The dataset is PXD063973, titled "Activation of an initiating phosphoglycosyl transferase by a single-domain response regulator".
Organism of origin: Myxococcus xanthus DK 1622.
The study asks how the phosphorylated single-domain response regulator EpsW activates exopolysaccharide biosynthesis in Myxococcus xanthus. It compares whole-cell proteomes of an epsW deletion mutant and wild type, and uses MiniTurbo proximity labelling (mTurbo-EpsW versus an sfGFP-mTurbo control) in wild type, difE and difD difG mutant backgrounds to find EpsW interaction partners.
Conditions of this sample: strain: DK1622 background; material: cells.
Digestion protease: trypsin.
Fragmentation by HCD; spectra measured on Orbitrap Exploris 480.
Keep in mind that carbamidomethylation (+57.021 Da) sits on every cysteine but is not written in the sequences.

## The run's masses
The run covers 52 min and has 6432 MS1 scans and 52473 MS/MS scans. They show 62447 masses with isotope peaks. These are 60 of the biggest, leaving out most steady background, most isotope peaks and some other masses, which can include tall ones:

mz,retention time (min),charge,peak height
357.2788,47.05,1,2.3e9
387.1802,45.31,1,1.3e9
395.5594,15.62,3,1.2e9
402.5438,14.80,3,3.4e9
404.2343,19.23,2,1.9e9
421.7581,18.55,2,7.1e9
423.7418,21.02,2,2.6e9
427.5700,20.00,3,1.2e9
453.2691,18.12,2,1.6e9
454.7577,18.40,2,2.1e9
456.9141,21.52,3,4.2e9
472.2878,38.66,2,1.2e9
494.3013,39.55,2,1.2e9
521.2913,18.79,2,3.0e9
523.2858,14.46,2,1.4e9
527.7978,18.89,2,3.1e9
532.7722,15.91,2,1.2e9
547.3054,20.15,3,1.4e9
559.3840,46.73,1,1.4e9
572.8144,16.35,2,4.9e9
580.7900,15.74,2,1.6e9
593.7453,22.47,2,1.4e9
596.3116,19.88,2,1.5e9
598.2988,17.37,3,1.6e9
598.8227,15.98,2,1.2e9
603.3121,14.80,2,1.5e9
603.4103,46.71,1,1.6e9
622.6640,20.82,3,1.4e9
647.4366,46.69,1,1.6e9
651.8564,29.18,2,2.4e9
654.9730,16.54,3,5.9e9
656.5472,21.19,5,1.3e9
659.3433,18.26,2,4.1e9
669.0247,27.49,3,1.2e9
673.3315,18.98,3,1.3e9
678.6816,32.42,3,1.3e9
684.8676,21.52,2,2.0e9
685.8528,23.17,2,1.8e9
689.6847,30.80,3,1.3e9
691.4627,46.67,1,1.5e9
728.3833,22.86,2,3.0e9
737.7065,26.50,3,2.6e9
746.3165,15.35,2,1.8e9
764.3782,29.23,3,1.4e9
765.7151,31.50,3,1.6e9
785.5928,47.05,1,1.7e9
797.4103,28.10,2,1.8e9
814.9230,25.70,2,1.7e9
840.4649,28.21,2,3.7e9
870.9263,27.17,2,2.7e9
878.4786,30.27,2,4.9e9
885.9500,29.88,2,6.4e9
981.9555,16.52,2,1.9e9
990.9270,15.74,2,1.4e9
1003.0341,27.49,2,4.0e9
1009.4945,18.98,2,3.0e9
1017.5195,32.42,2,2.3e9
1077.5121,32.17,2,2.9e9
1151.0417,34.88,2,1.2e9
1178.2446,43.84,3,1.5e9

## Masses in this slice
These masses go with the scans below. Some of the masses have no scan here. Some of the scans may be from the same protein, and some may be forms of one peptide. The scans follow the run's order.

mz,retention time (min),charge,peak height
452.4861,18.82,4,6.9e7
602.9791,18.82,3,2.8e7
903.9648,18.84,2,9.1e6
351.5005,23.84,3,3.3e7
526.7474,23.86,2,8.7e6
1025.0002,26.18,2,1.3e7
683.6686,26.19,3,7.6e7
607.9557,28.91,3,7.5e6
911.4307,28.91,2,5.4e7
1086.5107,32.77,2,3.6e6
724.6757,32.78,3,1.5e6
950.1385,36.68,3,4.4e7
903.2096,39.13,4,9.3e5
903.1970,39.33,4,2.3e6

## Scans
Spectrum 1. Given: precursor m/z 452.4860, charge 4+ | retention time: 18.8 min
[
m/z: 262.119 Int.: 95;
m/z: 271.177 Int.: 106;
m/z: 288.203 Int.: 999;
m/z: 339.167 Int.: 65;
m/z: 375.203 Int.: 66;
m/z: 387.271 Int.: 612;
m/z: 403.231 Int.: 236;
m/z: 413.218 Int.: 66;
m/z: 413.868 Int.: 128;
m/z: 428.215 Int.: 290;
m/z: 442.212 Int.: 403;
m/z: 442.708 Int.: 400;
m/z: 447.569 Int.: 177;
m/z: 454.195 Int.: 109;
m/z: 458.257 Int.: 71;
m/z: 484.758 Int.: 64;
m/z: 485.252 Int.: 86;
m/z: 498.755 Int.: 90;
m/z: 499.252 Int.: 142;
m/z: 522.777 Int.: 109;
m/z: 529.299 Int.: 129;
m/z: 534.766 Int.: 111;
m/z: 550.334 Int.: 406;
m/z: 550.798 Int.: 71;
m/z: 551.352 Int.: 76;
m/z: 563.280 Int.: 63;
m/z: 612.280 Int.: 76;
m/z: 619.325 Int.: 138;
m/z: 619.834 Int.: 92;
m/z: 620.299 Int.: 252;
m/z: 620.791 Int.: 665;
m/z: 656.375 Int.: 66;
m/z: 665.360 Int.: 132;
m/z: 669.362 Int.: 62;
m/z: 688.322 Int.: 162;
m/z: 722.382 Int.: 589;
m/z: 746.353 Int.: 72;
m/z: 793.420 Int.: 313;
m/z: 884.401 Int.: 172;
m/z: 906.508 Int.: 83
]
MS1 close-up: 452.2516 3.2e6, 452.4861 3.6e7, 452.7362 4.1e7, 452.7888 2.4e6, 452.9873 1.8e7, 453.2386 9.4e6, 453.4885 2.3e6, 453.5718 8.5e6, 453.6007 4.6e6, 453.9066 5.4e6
Putative peptide: QINDVHGHLAGDYVLR 99%
From: diguanylate cyclase (MXAN_1525, Q1DC46)
Fragment matches: y2-NH3+ at 271.177, y2+ at 288.203, b3-NH3+ at 339.167, y3+ at 387.271, y11+++ at 413.218, b8-H2O++ at 442.212, b8-NH3++ at 442.708, b4-NH3+ at 454.195, b9-H2O++ at 498.755, b10-NH3++ at 534.766, y4+ at 550.334, y10++ at 550.798, b11-NH3++ at 563.280, y11++ at 619.325, b12-H2O++ at 620.299, b12-NH3++ at 620.791, y5+ at 665.360, y6+ at 722.382, b7-H2O+ at 746.353, y7+ at 793.420, b8-NH3+ at 884.401, y8+ at 906.508

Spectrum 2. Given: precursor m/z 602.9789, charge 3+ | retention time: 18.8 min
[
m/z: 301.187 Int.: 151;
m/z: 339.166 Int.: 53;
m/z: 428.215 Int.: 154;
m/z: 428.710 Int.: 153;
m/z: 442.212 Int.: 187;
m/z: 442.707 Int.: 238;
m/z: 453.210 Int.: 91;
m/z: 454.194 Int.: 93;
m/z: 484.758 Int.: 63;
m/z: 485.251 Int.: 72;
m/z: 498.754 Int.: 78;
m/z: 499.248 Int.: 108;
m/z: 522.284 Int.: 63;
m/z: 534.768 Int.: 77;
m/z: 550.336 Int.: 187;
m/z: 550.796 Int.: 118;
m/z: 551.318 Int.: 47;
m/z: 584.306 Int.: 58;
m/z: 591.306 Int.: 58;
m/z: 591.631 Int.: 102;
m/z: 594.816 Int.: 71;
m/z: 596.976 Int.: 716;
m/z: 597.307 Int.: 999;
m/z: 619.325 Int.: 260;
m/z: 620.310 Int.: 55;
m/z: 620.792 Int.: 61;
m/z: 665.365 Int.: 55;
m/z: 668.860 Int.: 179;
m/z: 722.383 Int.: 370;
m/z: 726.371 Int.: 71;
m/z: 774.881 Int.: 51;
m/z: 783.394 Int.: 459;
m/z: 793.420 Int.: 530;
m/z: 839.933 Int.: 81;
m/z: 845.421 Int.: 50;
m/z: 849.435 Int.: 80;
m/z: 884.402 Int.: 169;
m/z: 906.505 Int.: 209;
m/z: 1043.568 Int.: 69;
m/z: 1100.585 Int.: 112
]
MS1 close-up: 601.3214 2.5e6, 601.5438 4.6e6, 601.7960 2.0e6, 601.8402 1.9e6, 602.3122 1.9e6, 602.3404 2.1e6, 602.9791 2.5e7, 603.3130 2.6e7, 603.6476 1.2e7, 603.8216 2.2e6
The same neutral mass as scan 1, at another charge and at about the same time. The peaks in common include that scan's y4+, y5+, y6+, y7+, y8+, y10++ and y11++.
Putative peptide: QINDVHGHLAGDYVLR 99%
From: diguanylate cyclase (MXAN_1525, Q1DC46)
Fragment matches: b3-NH3+ at 339.166, b8-H2O++ at 442.212, b8-NH3++ at 442.707, b4-H2O+ at 453.210, b4-NH3+ at 454.194, b9-H2O++ at 498.754, b9-NH3++ at 499.248, y9++ at 522.284, b10-NH3++ at 534.768, y4+ at 550.336, y10++ at 550.796, precursor-H2O+++ at 596.976, precursor-NH3+++ at 597.307, y11++ at 619.325, b12-NH3++ at 620.792, y5+ at 665.365, y12++ at 668.860, y6+ at 722.383, y13++ at 726.371, y14-NH3++ at 774.881, y14++ at 783.394, y7+ at 793.420, y15++ at 839.933, b8-NH3+ at 884.402, y8+ at 906.505, y9+ at 1043.568, y10+ at 1100.585

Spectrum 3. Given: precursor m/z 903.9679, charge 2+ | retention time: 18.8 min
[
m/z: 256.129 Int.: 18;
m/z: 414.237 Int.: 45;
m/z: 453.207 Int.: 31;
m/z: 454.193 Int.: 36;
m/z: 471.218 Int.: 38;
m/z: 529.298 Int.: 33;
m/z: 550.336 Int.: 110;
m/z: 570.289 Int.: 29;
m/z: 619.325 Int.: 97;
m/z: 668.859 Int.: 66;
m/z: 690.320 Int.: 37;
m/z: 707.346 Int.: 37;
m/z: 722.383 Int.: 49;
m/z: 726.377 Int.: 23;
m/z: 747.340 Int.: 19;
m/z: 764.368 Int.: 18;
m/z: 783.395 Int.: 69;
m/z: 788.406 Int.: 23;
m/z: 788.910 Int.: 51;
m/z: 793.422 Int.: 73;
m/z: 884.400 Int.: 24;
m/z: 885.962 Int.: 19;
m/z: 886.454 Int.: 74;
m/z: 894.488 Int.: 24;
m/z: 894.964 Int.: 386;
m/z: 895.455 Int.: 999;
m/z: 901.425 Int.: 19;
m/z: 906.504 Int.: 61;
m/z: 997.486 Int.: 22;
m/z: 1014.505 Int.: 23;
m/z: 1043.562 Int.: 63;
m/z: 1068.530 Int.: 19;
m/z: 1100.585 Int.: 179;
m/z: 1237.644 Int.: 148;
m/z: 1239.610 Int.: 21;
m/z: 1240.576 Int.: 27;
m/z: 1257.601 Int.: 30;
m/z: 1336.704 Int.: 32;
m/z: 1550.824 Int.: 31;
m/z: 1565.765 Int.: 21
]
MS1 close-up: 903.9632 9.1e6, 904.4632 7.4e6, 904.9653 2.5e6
The same neutral mass as scan 1, in a different charge state and at about the same time. The peaks in common include scan 1's y4+, y6+, y7+, y8+ and y11++.
Putative peptide: QINDVHGHLAGDYVLR 99%
From: diguanylate cyclase (MXAN_1525, Q1DC46)
Fragment matches: b4-H2O+ at 453.207, b4-NH3+ at 454.193, b4+ at 471.218, y4+ at 550.336, b5+ at 570.289, y11++ at 619.325, y12++ at 668.859, b6-NH3+ at 690.320, b6+ at 707.346, y6+ at 722.383, y13++ at 726.377, b7-NH3+ at 747.340, b7+ at 764.368, y14++ at 783.395, y7+ at 793.422, b8-NH3+ at 884.400, precursor-H2O++ at 894.964, precursor-NH3++ at 895.455, b8+ at 901.425, y8+ at 906.504, b9-NH3+ at 997.486, b9+ at 1014.505, y9+ at 1043.562, b10-NH3+ at 1068.530, y10+ at 1100.585, y11+ at 1237.644, b12-NH3+ at 1240.576, b12+ at 1257.601, y12+ at 1336.704

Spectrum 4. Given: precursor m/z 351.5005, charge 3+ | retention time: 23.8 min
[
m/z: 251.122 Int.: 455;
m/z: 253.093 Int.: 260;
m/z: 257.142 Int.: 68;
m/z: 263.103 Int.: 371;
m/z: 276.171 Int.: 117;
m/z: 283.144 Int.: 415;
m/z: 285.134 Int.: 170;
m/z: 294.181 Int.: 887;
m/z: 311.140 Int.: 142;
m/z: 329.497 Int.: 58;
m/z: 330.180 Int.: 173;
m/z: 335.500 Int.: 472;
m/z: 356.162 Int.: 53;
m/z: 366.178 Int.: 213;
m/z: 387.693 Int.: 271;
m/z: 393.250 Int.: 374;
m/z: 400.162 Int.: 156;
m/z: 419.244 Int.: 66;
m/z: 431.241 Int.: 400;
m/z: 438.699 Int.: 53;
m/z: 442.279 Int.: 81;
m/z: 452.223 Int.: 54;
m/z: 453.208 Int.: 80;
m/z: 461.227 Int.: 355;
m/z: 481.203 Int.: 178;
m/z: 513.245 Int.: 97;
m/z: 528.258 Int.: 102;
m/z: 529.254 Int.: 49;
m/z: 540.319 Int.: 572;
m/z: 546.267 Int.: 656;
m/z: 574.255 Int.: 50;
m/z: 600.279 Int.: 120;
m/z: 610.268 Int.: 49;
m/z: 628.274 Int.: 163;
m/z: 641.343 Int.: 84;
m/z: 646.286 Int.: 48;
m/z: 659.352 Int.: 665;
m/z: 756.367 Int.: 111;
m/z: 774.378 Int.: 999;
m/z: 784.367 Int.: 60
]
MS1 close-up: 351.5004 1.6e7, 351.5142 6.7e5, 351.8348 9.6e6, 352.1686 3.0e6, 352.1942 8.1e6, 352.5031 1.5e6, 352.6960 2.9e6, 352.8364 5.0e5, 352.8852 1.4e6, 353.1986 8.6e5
Putative peptide: MFDIDHFK 99%
From: diguanylate cyclase (MXAN_1525, Q1DC46)
Fragment matches: a2+ at 251.122, internal-DH at 253.093, internal-HF-CO at 257.142, internal-FD at 263.103, y2-H2O+ at 276.171, internal-HF at 285.134, y2+ at 294.181, y5++ at 330.180, internal-IDH at 366.178, y6++ at 387.693, internal-DHF at 400.162, y3+ at 431.241, y7-H2O++ at 452.223, y7++ at 461.227, internal-DIDH at 481.203, internal-IDHF at 513.245, y4-H2O+ at 528.258, y4+ at 546.267, y5-H2O+ at 641.343, y5+ at 659.352, y6-H2O+ at 756.367, y6+ at 774.378

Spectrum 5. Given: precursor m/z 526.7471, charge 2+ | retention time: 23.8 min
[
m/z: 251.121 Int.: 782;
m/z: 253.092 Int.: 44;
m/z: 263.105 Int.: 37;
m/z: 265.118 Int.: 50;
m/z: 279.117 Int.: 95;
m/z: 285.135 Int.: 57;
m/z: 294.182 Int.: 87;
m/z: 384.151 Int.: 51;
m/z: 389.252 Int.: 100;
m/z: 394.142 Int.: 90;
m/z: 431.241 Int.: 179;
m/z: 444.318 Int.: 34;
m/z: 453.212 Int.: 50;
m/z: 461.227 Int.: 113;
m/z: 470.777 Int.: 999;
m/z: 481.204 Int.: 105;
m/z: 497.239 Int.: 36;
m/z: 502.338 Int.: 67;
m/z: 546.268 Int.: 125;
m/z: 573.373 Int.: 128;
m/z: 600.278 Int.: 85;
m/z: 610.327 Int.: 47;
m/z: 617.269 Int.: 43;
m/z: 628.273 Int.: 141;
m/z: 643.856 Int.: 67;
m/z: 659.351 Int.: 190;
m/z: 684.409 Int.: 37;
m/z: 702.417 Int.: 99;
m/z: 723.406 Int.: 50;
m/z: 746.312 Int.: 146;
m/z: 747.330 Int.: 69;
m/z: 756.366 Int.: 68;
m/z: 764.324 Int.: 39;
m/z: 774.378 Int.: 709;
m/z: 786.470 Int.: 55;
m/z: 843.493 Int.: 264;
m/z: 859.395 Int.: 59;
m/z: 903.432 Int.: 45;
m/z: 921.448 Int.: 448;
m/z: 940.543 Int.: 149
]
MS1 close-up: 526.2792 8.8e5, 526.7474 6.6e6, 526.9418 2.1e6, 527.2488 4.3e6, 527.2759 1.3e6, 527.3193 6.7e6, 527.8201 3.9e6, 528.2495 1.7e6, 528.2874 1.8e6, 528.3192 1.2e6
The same neutral mass as scan 4, in a different charge state and at about the same time. The peaks in common include that scan's y2+, y3+, y4+, y5+, y6+ and y7++.
Putative peptide: MFDIDHFK 99%
From: diguanylate cyclase (MXAN_1525, Q1DC46)
Fragment matches: a2+ at 251.121, internal-DH at 253.092, internal-FD at 263.105, b2+ at 279.117, internal-HF at 285.135, y2+ at 294.182, b3+ at 394.142, y3+ at 431.241, y7++ at 461.227, internal-DIDH at 481.204, y4+ at 546.268, y5+ at 659.351, y6-H2O+ at 756.366, y6+ at 774.378, y7-H2O+ at 903.432, y7+ at 921.448

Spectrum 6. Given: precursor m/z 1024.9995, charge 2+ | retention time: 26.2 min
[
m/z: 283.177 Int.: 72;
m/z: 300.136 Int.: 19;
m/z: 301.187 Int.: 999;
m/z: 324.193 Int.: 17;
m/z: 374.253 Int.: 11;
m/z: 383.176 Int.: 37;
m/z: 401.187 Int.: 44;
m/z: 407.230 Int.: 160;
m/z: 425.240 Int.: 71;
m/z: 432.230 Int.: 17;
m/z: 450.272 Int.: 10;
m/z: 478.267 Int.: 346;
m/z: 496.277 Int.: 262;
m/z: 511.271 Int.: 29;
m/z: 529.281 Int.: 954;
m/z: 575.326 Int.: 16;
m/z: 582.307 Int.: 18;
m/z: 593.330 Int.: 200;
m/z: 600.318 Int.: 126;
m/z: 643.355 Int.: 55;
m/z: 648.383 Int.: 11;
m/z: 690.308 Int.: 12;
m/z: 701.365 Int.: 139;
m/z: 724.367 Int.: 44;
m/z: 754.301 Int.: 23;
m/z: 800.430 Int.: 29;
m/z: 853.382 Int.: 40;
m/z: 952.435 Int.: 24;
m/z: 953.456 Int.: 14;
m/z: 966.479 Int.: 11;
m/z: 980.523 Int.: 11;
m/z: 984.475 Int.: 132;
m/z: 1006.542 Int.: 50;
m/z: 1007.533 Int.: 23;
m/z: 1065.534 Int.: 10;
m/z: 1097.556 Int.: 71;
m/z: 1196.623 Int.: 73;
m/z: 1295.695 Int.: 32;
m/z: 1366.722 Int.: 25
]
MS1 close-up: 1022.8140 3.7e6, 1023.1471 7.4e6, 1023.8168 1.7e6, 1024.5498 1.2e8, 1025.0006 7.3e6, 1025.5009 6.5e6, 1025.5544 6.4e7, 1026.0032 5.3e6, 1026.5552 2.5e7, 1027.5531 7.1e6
Putative peptide: YGGEEFAVVLPEDGPDKAR 90%
From: diguanylate cyclase (MXAN_1525, Q1DC46)
Fragment matches: y3+ at 374.253, y6+ at 643.355, b7+ at 754.301, b8+ at 853.382, b9+ at 952.435, y9-H2O+ at 966.479, y9+ at 984.475, b10+ at 1065.534, y10+ at 1097.556, y11+ at 1196.623, y12+ at 1295.695, y13+ at 1366.722

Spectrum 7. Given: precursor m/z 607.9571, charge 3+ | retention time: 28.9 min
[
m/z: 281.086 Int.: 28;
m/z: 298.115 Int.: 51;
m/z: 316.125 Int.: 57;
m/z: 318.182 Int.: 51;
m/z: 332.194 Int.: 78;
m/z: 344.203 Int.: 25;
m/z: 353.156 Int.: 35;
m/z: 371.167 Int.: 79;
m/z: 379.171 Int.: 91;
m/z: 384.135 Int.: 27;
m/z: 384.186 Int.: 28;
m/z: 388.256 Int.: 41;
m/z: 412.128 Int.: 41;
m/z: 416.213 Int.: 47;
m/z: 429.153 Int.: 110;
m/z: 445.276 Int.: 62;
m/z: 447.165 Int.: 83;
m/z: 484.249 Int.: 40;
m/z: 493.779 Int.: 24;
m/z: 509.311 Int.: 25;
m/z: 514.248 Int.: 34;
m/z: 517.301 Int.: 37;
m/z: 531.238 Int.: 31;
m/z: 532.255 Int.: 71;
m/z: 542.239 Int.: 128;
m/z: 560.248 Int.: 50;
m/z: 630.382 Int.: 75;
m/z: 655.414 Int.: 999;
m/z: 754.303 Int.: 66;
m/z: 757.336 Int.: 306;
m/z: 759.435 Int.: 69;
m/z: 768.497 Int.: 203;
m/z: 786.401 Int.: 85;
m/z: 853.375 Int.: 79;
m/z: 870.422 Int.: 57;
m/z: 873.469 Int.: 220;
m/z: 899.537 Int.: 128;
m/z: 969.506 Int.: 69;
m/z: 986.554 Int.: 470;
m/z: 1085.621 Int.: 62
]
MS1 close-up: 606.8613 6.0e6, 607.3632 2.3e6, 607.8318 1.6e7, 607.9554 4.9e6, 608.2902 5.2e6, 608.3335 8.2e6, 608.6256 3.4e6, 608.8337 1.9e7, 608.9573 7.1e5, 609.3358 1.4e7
Relative to scan 6, this peptide measures about 227.13 Da lighter. Shared peaks include that scan's b7+ and b8+. Shifted by that mass: scan 6's y6+ to 416.213 (y4+ here), y9+ to 757.336 (y7+ here), y10+ to 870.422 (y8+ here).
Putative peptide: YGGEEFAVVLPEDGPDK 90%
From: diguanylate cyclase (MXAN_1525, Q1DC46)
Fragment matches: y7++ at 379.171, y4+ at 416.213, y5+ at 531.238, b7+ at 754.303, y7+ at 757.336, b8+ at 853.375, y8+ at 870.422

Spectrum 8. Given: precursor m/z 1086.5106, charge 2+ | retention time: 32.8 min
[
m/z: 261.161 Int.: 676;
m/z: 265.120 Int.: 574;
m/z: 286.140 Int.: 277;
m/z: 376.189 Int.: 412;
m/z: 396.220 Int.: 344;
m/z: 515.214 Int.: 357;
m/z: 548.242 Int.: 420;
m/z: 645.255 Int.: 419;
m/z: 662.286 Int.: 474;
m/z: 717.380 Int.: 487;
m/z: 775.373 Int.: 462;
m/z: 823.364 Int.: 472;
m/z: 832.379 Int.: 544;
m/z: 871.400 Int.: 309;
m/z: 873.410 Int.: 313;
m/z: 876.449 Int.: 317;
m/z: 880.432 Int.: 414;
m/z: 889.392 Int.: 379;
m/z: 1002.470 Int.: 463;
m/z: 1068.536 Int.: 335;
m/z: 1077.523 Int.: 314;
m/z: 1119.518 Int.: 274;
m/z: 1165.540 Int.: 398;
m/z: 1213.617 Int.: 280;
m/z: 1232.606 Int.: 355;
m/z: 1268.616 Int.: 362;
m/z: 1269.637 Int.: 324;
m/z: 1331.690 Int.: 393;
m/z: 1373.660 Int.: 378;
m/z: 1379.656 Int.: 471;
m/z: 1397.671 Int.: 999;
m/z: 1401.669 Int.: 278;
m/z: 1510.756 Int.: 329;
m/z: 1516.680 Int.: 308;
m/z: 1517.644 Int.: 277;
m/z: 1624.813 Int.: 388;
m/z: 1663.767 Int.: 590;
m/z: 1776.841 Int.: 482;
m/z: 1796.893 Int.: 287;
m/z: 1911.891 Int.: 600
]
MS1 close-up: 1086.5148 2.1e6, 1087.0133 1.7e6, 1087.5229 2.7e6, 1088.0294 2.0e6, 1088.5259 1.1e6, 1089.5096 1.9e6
Putative peptide: FLDGDNIETQYHETIYTL 99%
From: diguanylate cyclase (MXAN_1525, Q1DC46)
Fragment matches: b2+ at 261.161, internal-YT at 265.120, b3+ at 376.189, y3+ at 396.220, b5+ at 548.242, b6-NH3+ at 645.255, b6+ at 662.286, b7+ at 775.373, b14-H2O++ at 823.364, b14++ at 832.379, y7+ at 876.449, precursor-H2O++ at 1077.523, y10+ at 1268.616, y11-H2O+ at 1379.656, y11+ at 1397.671, y12+ at 1510.756, y13+ at 1624.813, b14+ at 1663.767, b15+ at 1776.841, y16+ at 1911.891

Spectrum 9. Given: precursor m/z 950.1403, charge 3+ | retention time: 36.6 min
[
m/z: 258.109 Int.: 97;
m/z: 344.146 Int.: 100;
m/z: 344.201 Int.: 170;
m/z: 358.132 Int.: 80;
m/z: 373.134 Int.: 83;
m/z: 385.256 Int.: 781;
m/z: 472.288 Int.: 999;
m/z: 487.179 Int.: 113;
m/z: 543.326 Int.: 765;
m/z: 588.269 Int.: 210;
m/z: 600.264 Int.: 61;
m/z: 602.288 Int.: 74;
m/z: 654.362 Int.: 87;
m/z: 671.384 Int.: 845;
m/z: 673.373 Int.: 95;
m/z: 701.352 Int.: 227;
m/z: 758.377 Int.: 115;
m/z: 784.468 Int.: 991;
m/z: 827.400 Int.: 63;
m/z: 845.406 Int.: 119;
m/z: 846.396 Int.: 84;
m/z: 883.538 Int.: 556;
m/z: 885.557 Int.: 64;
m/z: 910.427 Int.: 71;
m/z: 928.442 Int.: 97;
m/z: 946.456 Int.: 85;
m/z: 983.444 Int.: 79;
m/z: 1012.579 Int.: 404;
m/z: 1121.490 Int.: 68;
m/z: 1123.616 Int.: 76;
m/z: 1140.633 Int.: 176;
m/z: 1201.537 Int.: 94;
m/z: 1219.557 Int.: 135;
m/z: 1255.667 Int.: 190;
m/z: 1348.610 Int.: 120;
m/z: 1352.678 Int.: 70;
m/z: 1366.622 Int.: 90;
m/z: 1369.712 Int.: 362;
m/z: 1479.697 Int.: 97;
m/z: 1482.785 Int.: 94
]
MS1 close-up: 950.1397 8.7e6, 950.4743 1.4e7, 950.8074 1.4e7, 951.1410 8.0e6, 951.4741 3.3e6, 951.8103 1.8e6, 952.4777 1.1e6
Putative peptide: MLVEDLGSTN(+0.98)GTFLNDQEVLQASPLR 95%
From: diguanylate cyclase (MXAN_1525, Q1DC46)
Fragment matches: internal-QE at 258.109, internal-VED at 344.146, b3+ at 344.201, internal-DQE at 373.134, y3+ at 385.256, y4+ at 472.288, internal-NDQE at 487.179, y5+ at 543.326, b5+ at 588.269, y6-NH3+ at 654.362, y6+ at 671.384, b6+ at 701.352, b7+ at 758.377, y7+ at 784.468, b8-H2O+ at 827.400, b8+ at 845.406, y8+ at 883.538, b9-H2O+ at 928.442, b9+ at 946.456, y9+ at 1012.579, y10-NH3+ at 1123.616, y10+ at 1140.633, b12-H2O+ at 1201.537, b12+ at 1219.557, y11+ at 1255.667, b13-H2O+ at 1348.610, y12-NH3+ at 1352.678, b13+ at 1366.622, y12+ at 1369.712, b14+ at 1479.697, y13+ at 1482.785

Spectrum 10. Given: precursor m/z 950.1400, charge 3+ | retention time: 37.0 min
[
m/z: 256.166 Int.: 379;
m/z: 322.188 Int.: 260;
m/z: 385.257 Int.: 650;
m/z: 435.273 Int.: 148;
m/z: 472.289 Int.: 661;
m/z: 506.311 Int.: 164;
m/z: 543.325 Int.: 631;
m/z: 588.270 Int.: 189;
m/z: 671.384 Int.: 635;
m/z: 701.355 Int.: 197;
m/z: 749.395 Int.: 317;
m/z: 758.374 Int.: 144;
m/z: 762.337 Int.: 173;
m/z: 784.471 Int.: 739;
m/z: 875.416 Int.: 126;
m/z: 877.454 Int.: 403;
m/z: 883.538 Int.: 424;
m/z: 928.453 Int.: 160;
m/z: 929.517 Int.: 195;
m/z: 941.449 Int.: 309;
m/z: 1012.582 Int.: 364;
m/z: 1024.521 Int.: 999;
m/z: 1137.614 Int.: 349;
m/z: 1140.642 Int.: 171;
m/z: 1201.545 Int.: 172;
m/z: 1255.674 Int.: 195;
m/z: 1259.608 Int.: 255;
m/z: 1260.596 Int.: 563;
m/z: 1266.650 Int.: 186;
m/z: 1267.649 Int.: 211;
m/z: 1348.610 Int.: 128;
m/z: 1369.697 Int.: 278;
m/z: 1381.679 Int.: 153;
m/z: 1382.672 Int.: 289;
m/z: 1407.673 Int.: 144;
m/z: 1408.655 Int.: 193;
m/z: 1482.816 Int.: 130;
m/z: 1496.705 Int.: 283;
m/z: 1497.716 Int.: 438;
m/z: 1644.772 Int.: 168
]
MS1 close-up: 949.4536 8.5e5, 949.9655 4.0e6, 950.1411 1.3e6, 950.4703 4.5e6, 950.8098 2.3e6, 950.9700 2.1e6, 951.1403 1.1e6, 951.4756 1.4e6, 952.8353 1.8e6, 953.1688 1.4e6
Same precursor as scan 9 and at about the same time. Shared peaks include that scan's y5+, y6+, y7+, y8+, y9+, y10+, y11+ and y12+.
Putative peptide: MLVEDLGSTN(+0.98)GTFLNDQEVLQASPLR 90%
From: diguanylate cyclase (MXAN_1525, Q1DC46)
Fragment matches: y3+ at 385.257, y4+ at 472.289, y5+ at 543.325, b5+ at 588.270, y6+ at 671.384, b6+ at 701.355, b7+ at 758.374, y7+ at 784.471, y8+ at 883.538, b9-H2O+ at 928.453, y9+ at 1012.582, y10+ at 1140.642, b12-H2O+ at 1201.545, y11+ at 1255.674, b13-H2O+ at 1348.610, y12+ at 1369.697

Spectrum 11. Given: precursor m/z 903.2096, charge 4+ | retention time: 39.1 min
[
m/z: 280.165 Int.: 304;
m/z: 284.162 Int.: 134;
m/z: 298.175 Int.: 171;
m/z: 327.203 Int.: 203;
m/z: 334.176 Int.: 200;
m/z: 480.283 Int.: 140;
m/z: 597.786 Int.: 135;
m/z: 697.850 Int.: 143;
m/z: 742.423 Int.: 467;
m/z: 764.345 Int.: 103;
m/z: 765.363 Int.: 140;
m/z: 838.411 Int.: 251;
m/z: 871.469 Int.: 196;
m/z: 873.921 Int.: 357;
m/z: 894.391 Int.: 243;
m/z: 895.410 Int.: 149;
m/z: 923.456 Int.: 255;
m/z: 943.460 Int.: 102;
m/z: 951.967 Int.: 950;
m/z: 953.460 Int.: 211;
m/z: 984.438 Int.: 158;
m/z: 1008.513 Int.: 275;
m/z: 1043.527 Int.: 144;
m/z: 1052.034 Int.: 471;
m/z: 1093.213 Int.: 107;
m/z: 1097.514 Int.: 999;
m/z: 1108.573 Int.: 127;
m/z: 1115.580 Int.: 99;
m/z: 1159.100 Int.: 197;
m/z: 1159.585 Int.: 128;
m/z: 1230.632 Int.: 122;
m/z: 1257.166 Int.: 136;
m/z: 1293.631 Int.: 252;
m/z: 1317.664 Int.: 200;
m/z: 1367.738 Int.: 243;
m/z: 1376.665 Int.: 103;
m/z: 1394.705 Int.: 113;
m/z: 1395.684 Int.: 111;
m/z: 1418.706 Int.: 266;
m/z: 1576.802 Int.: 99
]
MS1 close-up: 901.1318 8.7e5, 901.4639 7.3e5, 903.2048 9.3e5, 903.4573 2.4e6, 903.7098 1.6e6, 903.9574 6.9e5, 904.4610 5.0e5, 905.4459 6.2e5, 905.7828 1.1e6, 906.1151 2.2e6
Putative peptide: SFVYDDKEIPVTISIGVAEQTSDMLEPTHFIK 99%
From: diguanylate cyclase (MXAN_1525, Q1DC46)
Fragment matches: internal-PVT-H2O at 280.165, internal-PVT at 298.175, b3+ at 334.176, b10++ at 597.786, b12++ at 697.850, y6+ at 742.423, y13-NH3++ at 765.363, y14++ at 838.411, y7+ at 871.469, y15++ at 873.921, y16++ at 923.456, y17-NH3++ at 943.460, y17++ at 951.967, b8+ at 984.438, y18++ at 1008.513, y19-NH3++ at 1043.527, y19++ at 1052.034, b9+ at 1097.514, y20++ at 1108.573, y9+ at 1115.580, y21++ at 1159.100, y10+ at 1230.632, y23++ at 1257.166, b11+ at 1293.631, y11+ at 1317.664, b12-H2O+ at 1376.665, b12+ at 1394.705, y12+ at 1418.706, b14-H2O+ at 1576.802

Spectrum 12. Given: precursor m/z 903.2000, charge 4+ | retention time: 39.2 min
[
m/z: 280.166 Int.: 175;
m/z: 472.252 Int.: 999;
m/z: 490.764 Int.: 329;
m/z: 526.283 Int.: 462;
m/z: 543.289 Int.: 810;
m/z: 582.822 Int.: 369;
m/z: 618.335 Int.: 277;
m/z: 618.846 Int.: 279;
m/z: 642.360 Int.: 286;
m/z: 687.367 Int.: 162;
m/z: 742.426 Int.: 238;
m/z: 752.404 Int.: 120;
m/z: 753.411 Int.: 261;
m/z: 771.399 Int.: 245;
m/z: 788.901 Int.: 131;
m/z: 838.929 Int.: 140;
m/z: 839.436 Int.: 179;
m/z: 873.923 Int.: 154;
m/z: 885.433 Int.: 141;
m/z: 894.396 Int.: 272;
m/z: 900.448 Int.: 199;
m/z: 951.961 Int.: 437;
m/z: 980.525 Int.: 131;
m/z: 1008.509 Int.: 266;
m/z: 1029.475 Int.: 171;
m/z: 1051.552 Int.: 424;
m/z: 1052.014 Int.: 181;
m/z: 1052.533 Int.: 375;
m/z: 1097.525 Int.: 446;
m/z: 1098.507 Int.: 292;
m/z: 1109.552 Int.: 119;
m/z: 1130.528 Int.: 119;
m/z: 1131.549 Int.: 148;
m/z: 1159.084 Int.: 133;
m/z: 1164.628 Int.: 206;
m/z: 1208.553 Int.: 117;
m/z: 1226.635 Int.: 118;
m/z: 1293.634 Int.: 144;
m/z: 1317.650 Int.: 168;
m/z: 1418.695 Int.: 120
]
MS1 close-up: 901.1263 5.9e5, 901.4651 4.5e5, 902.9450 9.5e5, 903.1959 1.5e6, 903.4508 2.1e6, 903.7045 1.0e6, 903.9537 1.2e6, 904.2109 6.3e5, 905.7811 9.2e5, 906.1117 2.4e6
The same precursor as scan 11 and at about the same time. Shared peaks include scan 11's y6+, y11+, y12+, y15++, y17++, y18++, y19++ and y21++.
Putative peptide: SFVYDDKEIPVTISIGVAEQTSDMLEPTHFIK 90%
From: diguanylate cyclase (MXAN_1525, Q1DC46)
Fragment matches: y6+ at 742.426, b14-H2O++ at 788.901, y15++ at 873.923, y17++ at 951.961, y18++ at 1008.509, y19++ at 1052.014, b9+ at 1097.525, y21++ at 1159.084, b11+ at 1293.634, y11+ at 1317.650, y12+ at 1418.695
Likely co-fragmented peptide: RELPNAALDALASSLATLDTGPDDATEEEVAPEAR (4+), giving y4+ at 472.252, y5+ at 543.289, y6+ at 642.360, b7+ at 752.404, y7+ at 771.399, b10+ at 1051.552, y10+ at 1130.528, b11+ at 1164.628

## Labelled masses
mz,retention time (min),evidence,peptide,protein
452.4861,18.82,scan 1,QINDVHGHLAGDYVLR,diguanylate cyclase (Q1DC46)
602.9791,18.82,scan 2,QINDVHGHLAGDYVLR,diguanylate cyclase (Q1DC46)
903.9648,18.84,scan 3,QINDVHGHLAGDYVLR,diguanylate cyclase (Q1DC46)
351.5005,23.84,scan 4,MFDIDHFK,diguanylate cyclase (Q1DC46)
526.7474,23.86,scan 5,MFDIDHFK,diguanylate cyclase (Q1DC46)
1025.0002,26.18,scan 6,YGGEEFAVVLPEDGPDKAR,diguanylate cyclase (Q1DC46)
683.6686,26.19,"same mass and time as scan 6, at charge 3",YGGEEFAVVLPEDGPDKAR,diguanylate cyclase (Q1DC46)
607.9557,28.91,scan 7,YGGEEFAVVLPEDGPDK,diguanylate cyclase (Q1DC46)
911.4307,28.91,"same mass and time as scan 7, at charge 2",YGGEEFAVVLPEDGPDK,diguanylate cyclase (Q1DC46)
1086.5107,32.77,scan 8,FLDGDNIETQYHETIYTL,diguanylate cyclase (Q1DC46)
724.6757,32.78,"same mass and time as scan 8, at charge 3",FLDGDNIETQYHETIYTL,diguanylate cyclase (Q1DC46)
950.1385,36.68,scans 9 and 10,MLVEDLGSTN(+0.98)GTFLNDQEVLQASPLR,diguanylate cyclase (Q1DC46)
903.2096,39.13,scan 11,SFVYDDKEIPVTISIGVAEQTSDMLEPTHFIK,diguanylate cyclase (Q1DC46)
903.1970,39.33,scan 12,SFVYDDKEIPVTISIGVAEQTSDMLEPTHFIK,diguanylate cyclase (Q1DC46)

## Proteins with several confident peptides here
- Scans 1, 2, 3, 4, 5, 6, 7, 8, 9, 10, 11 and 12: 7 peptides of diguanylate cyclase (MXAN_1525, Q1DC46). These scans cover residues 137-162, 176-193, 230-253, 272-290 and 304-335 of its 354 residues.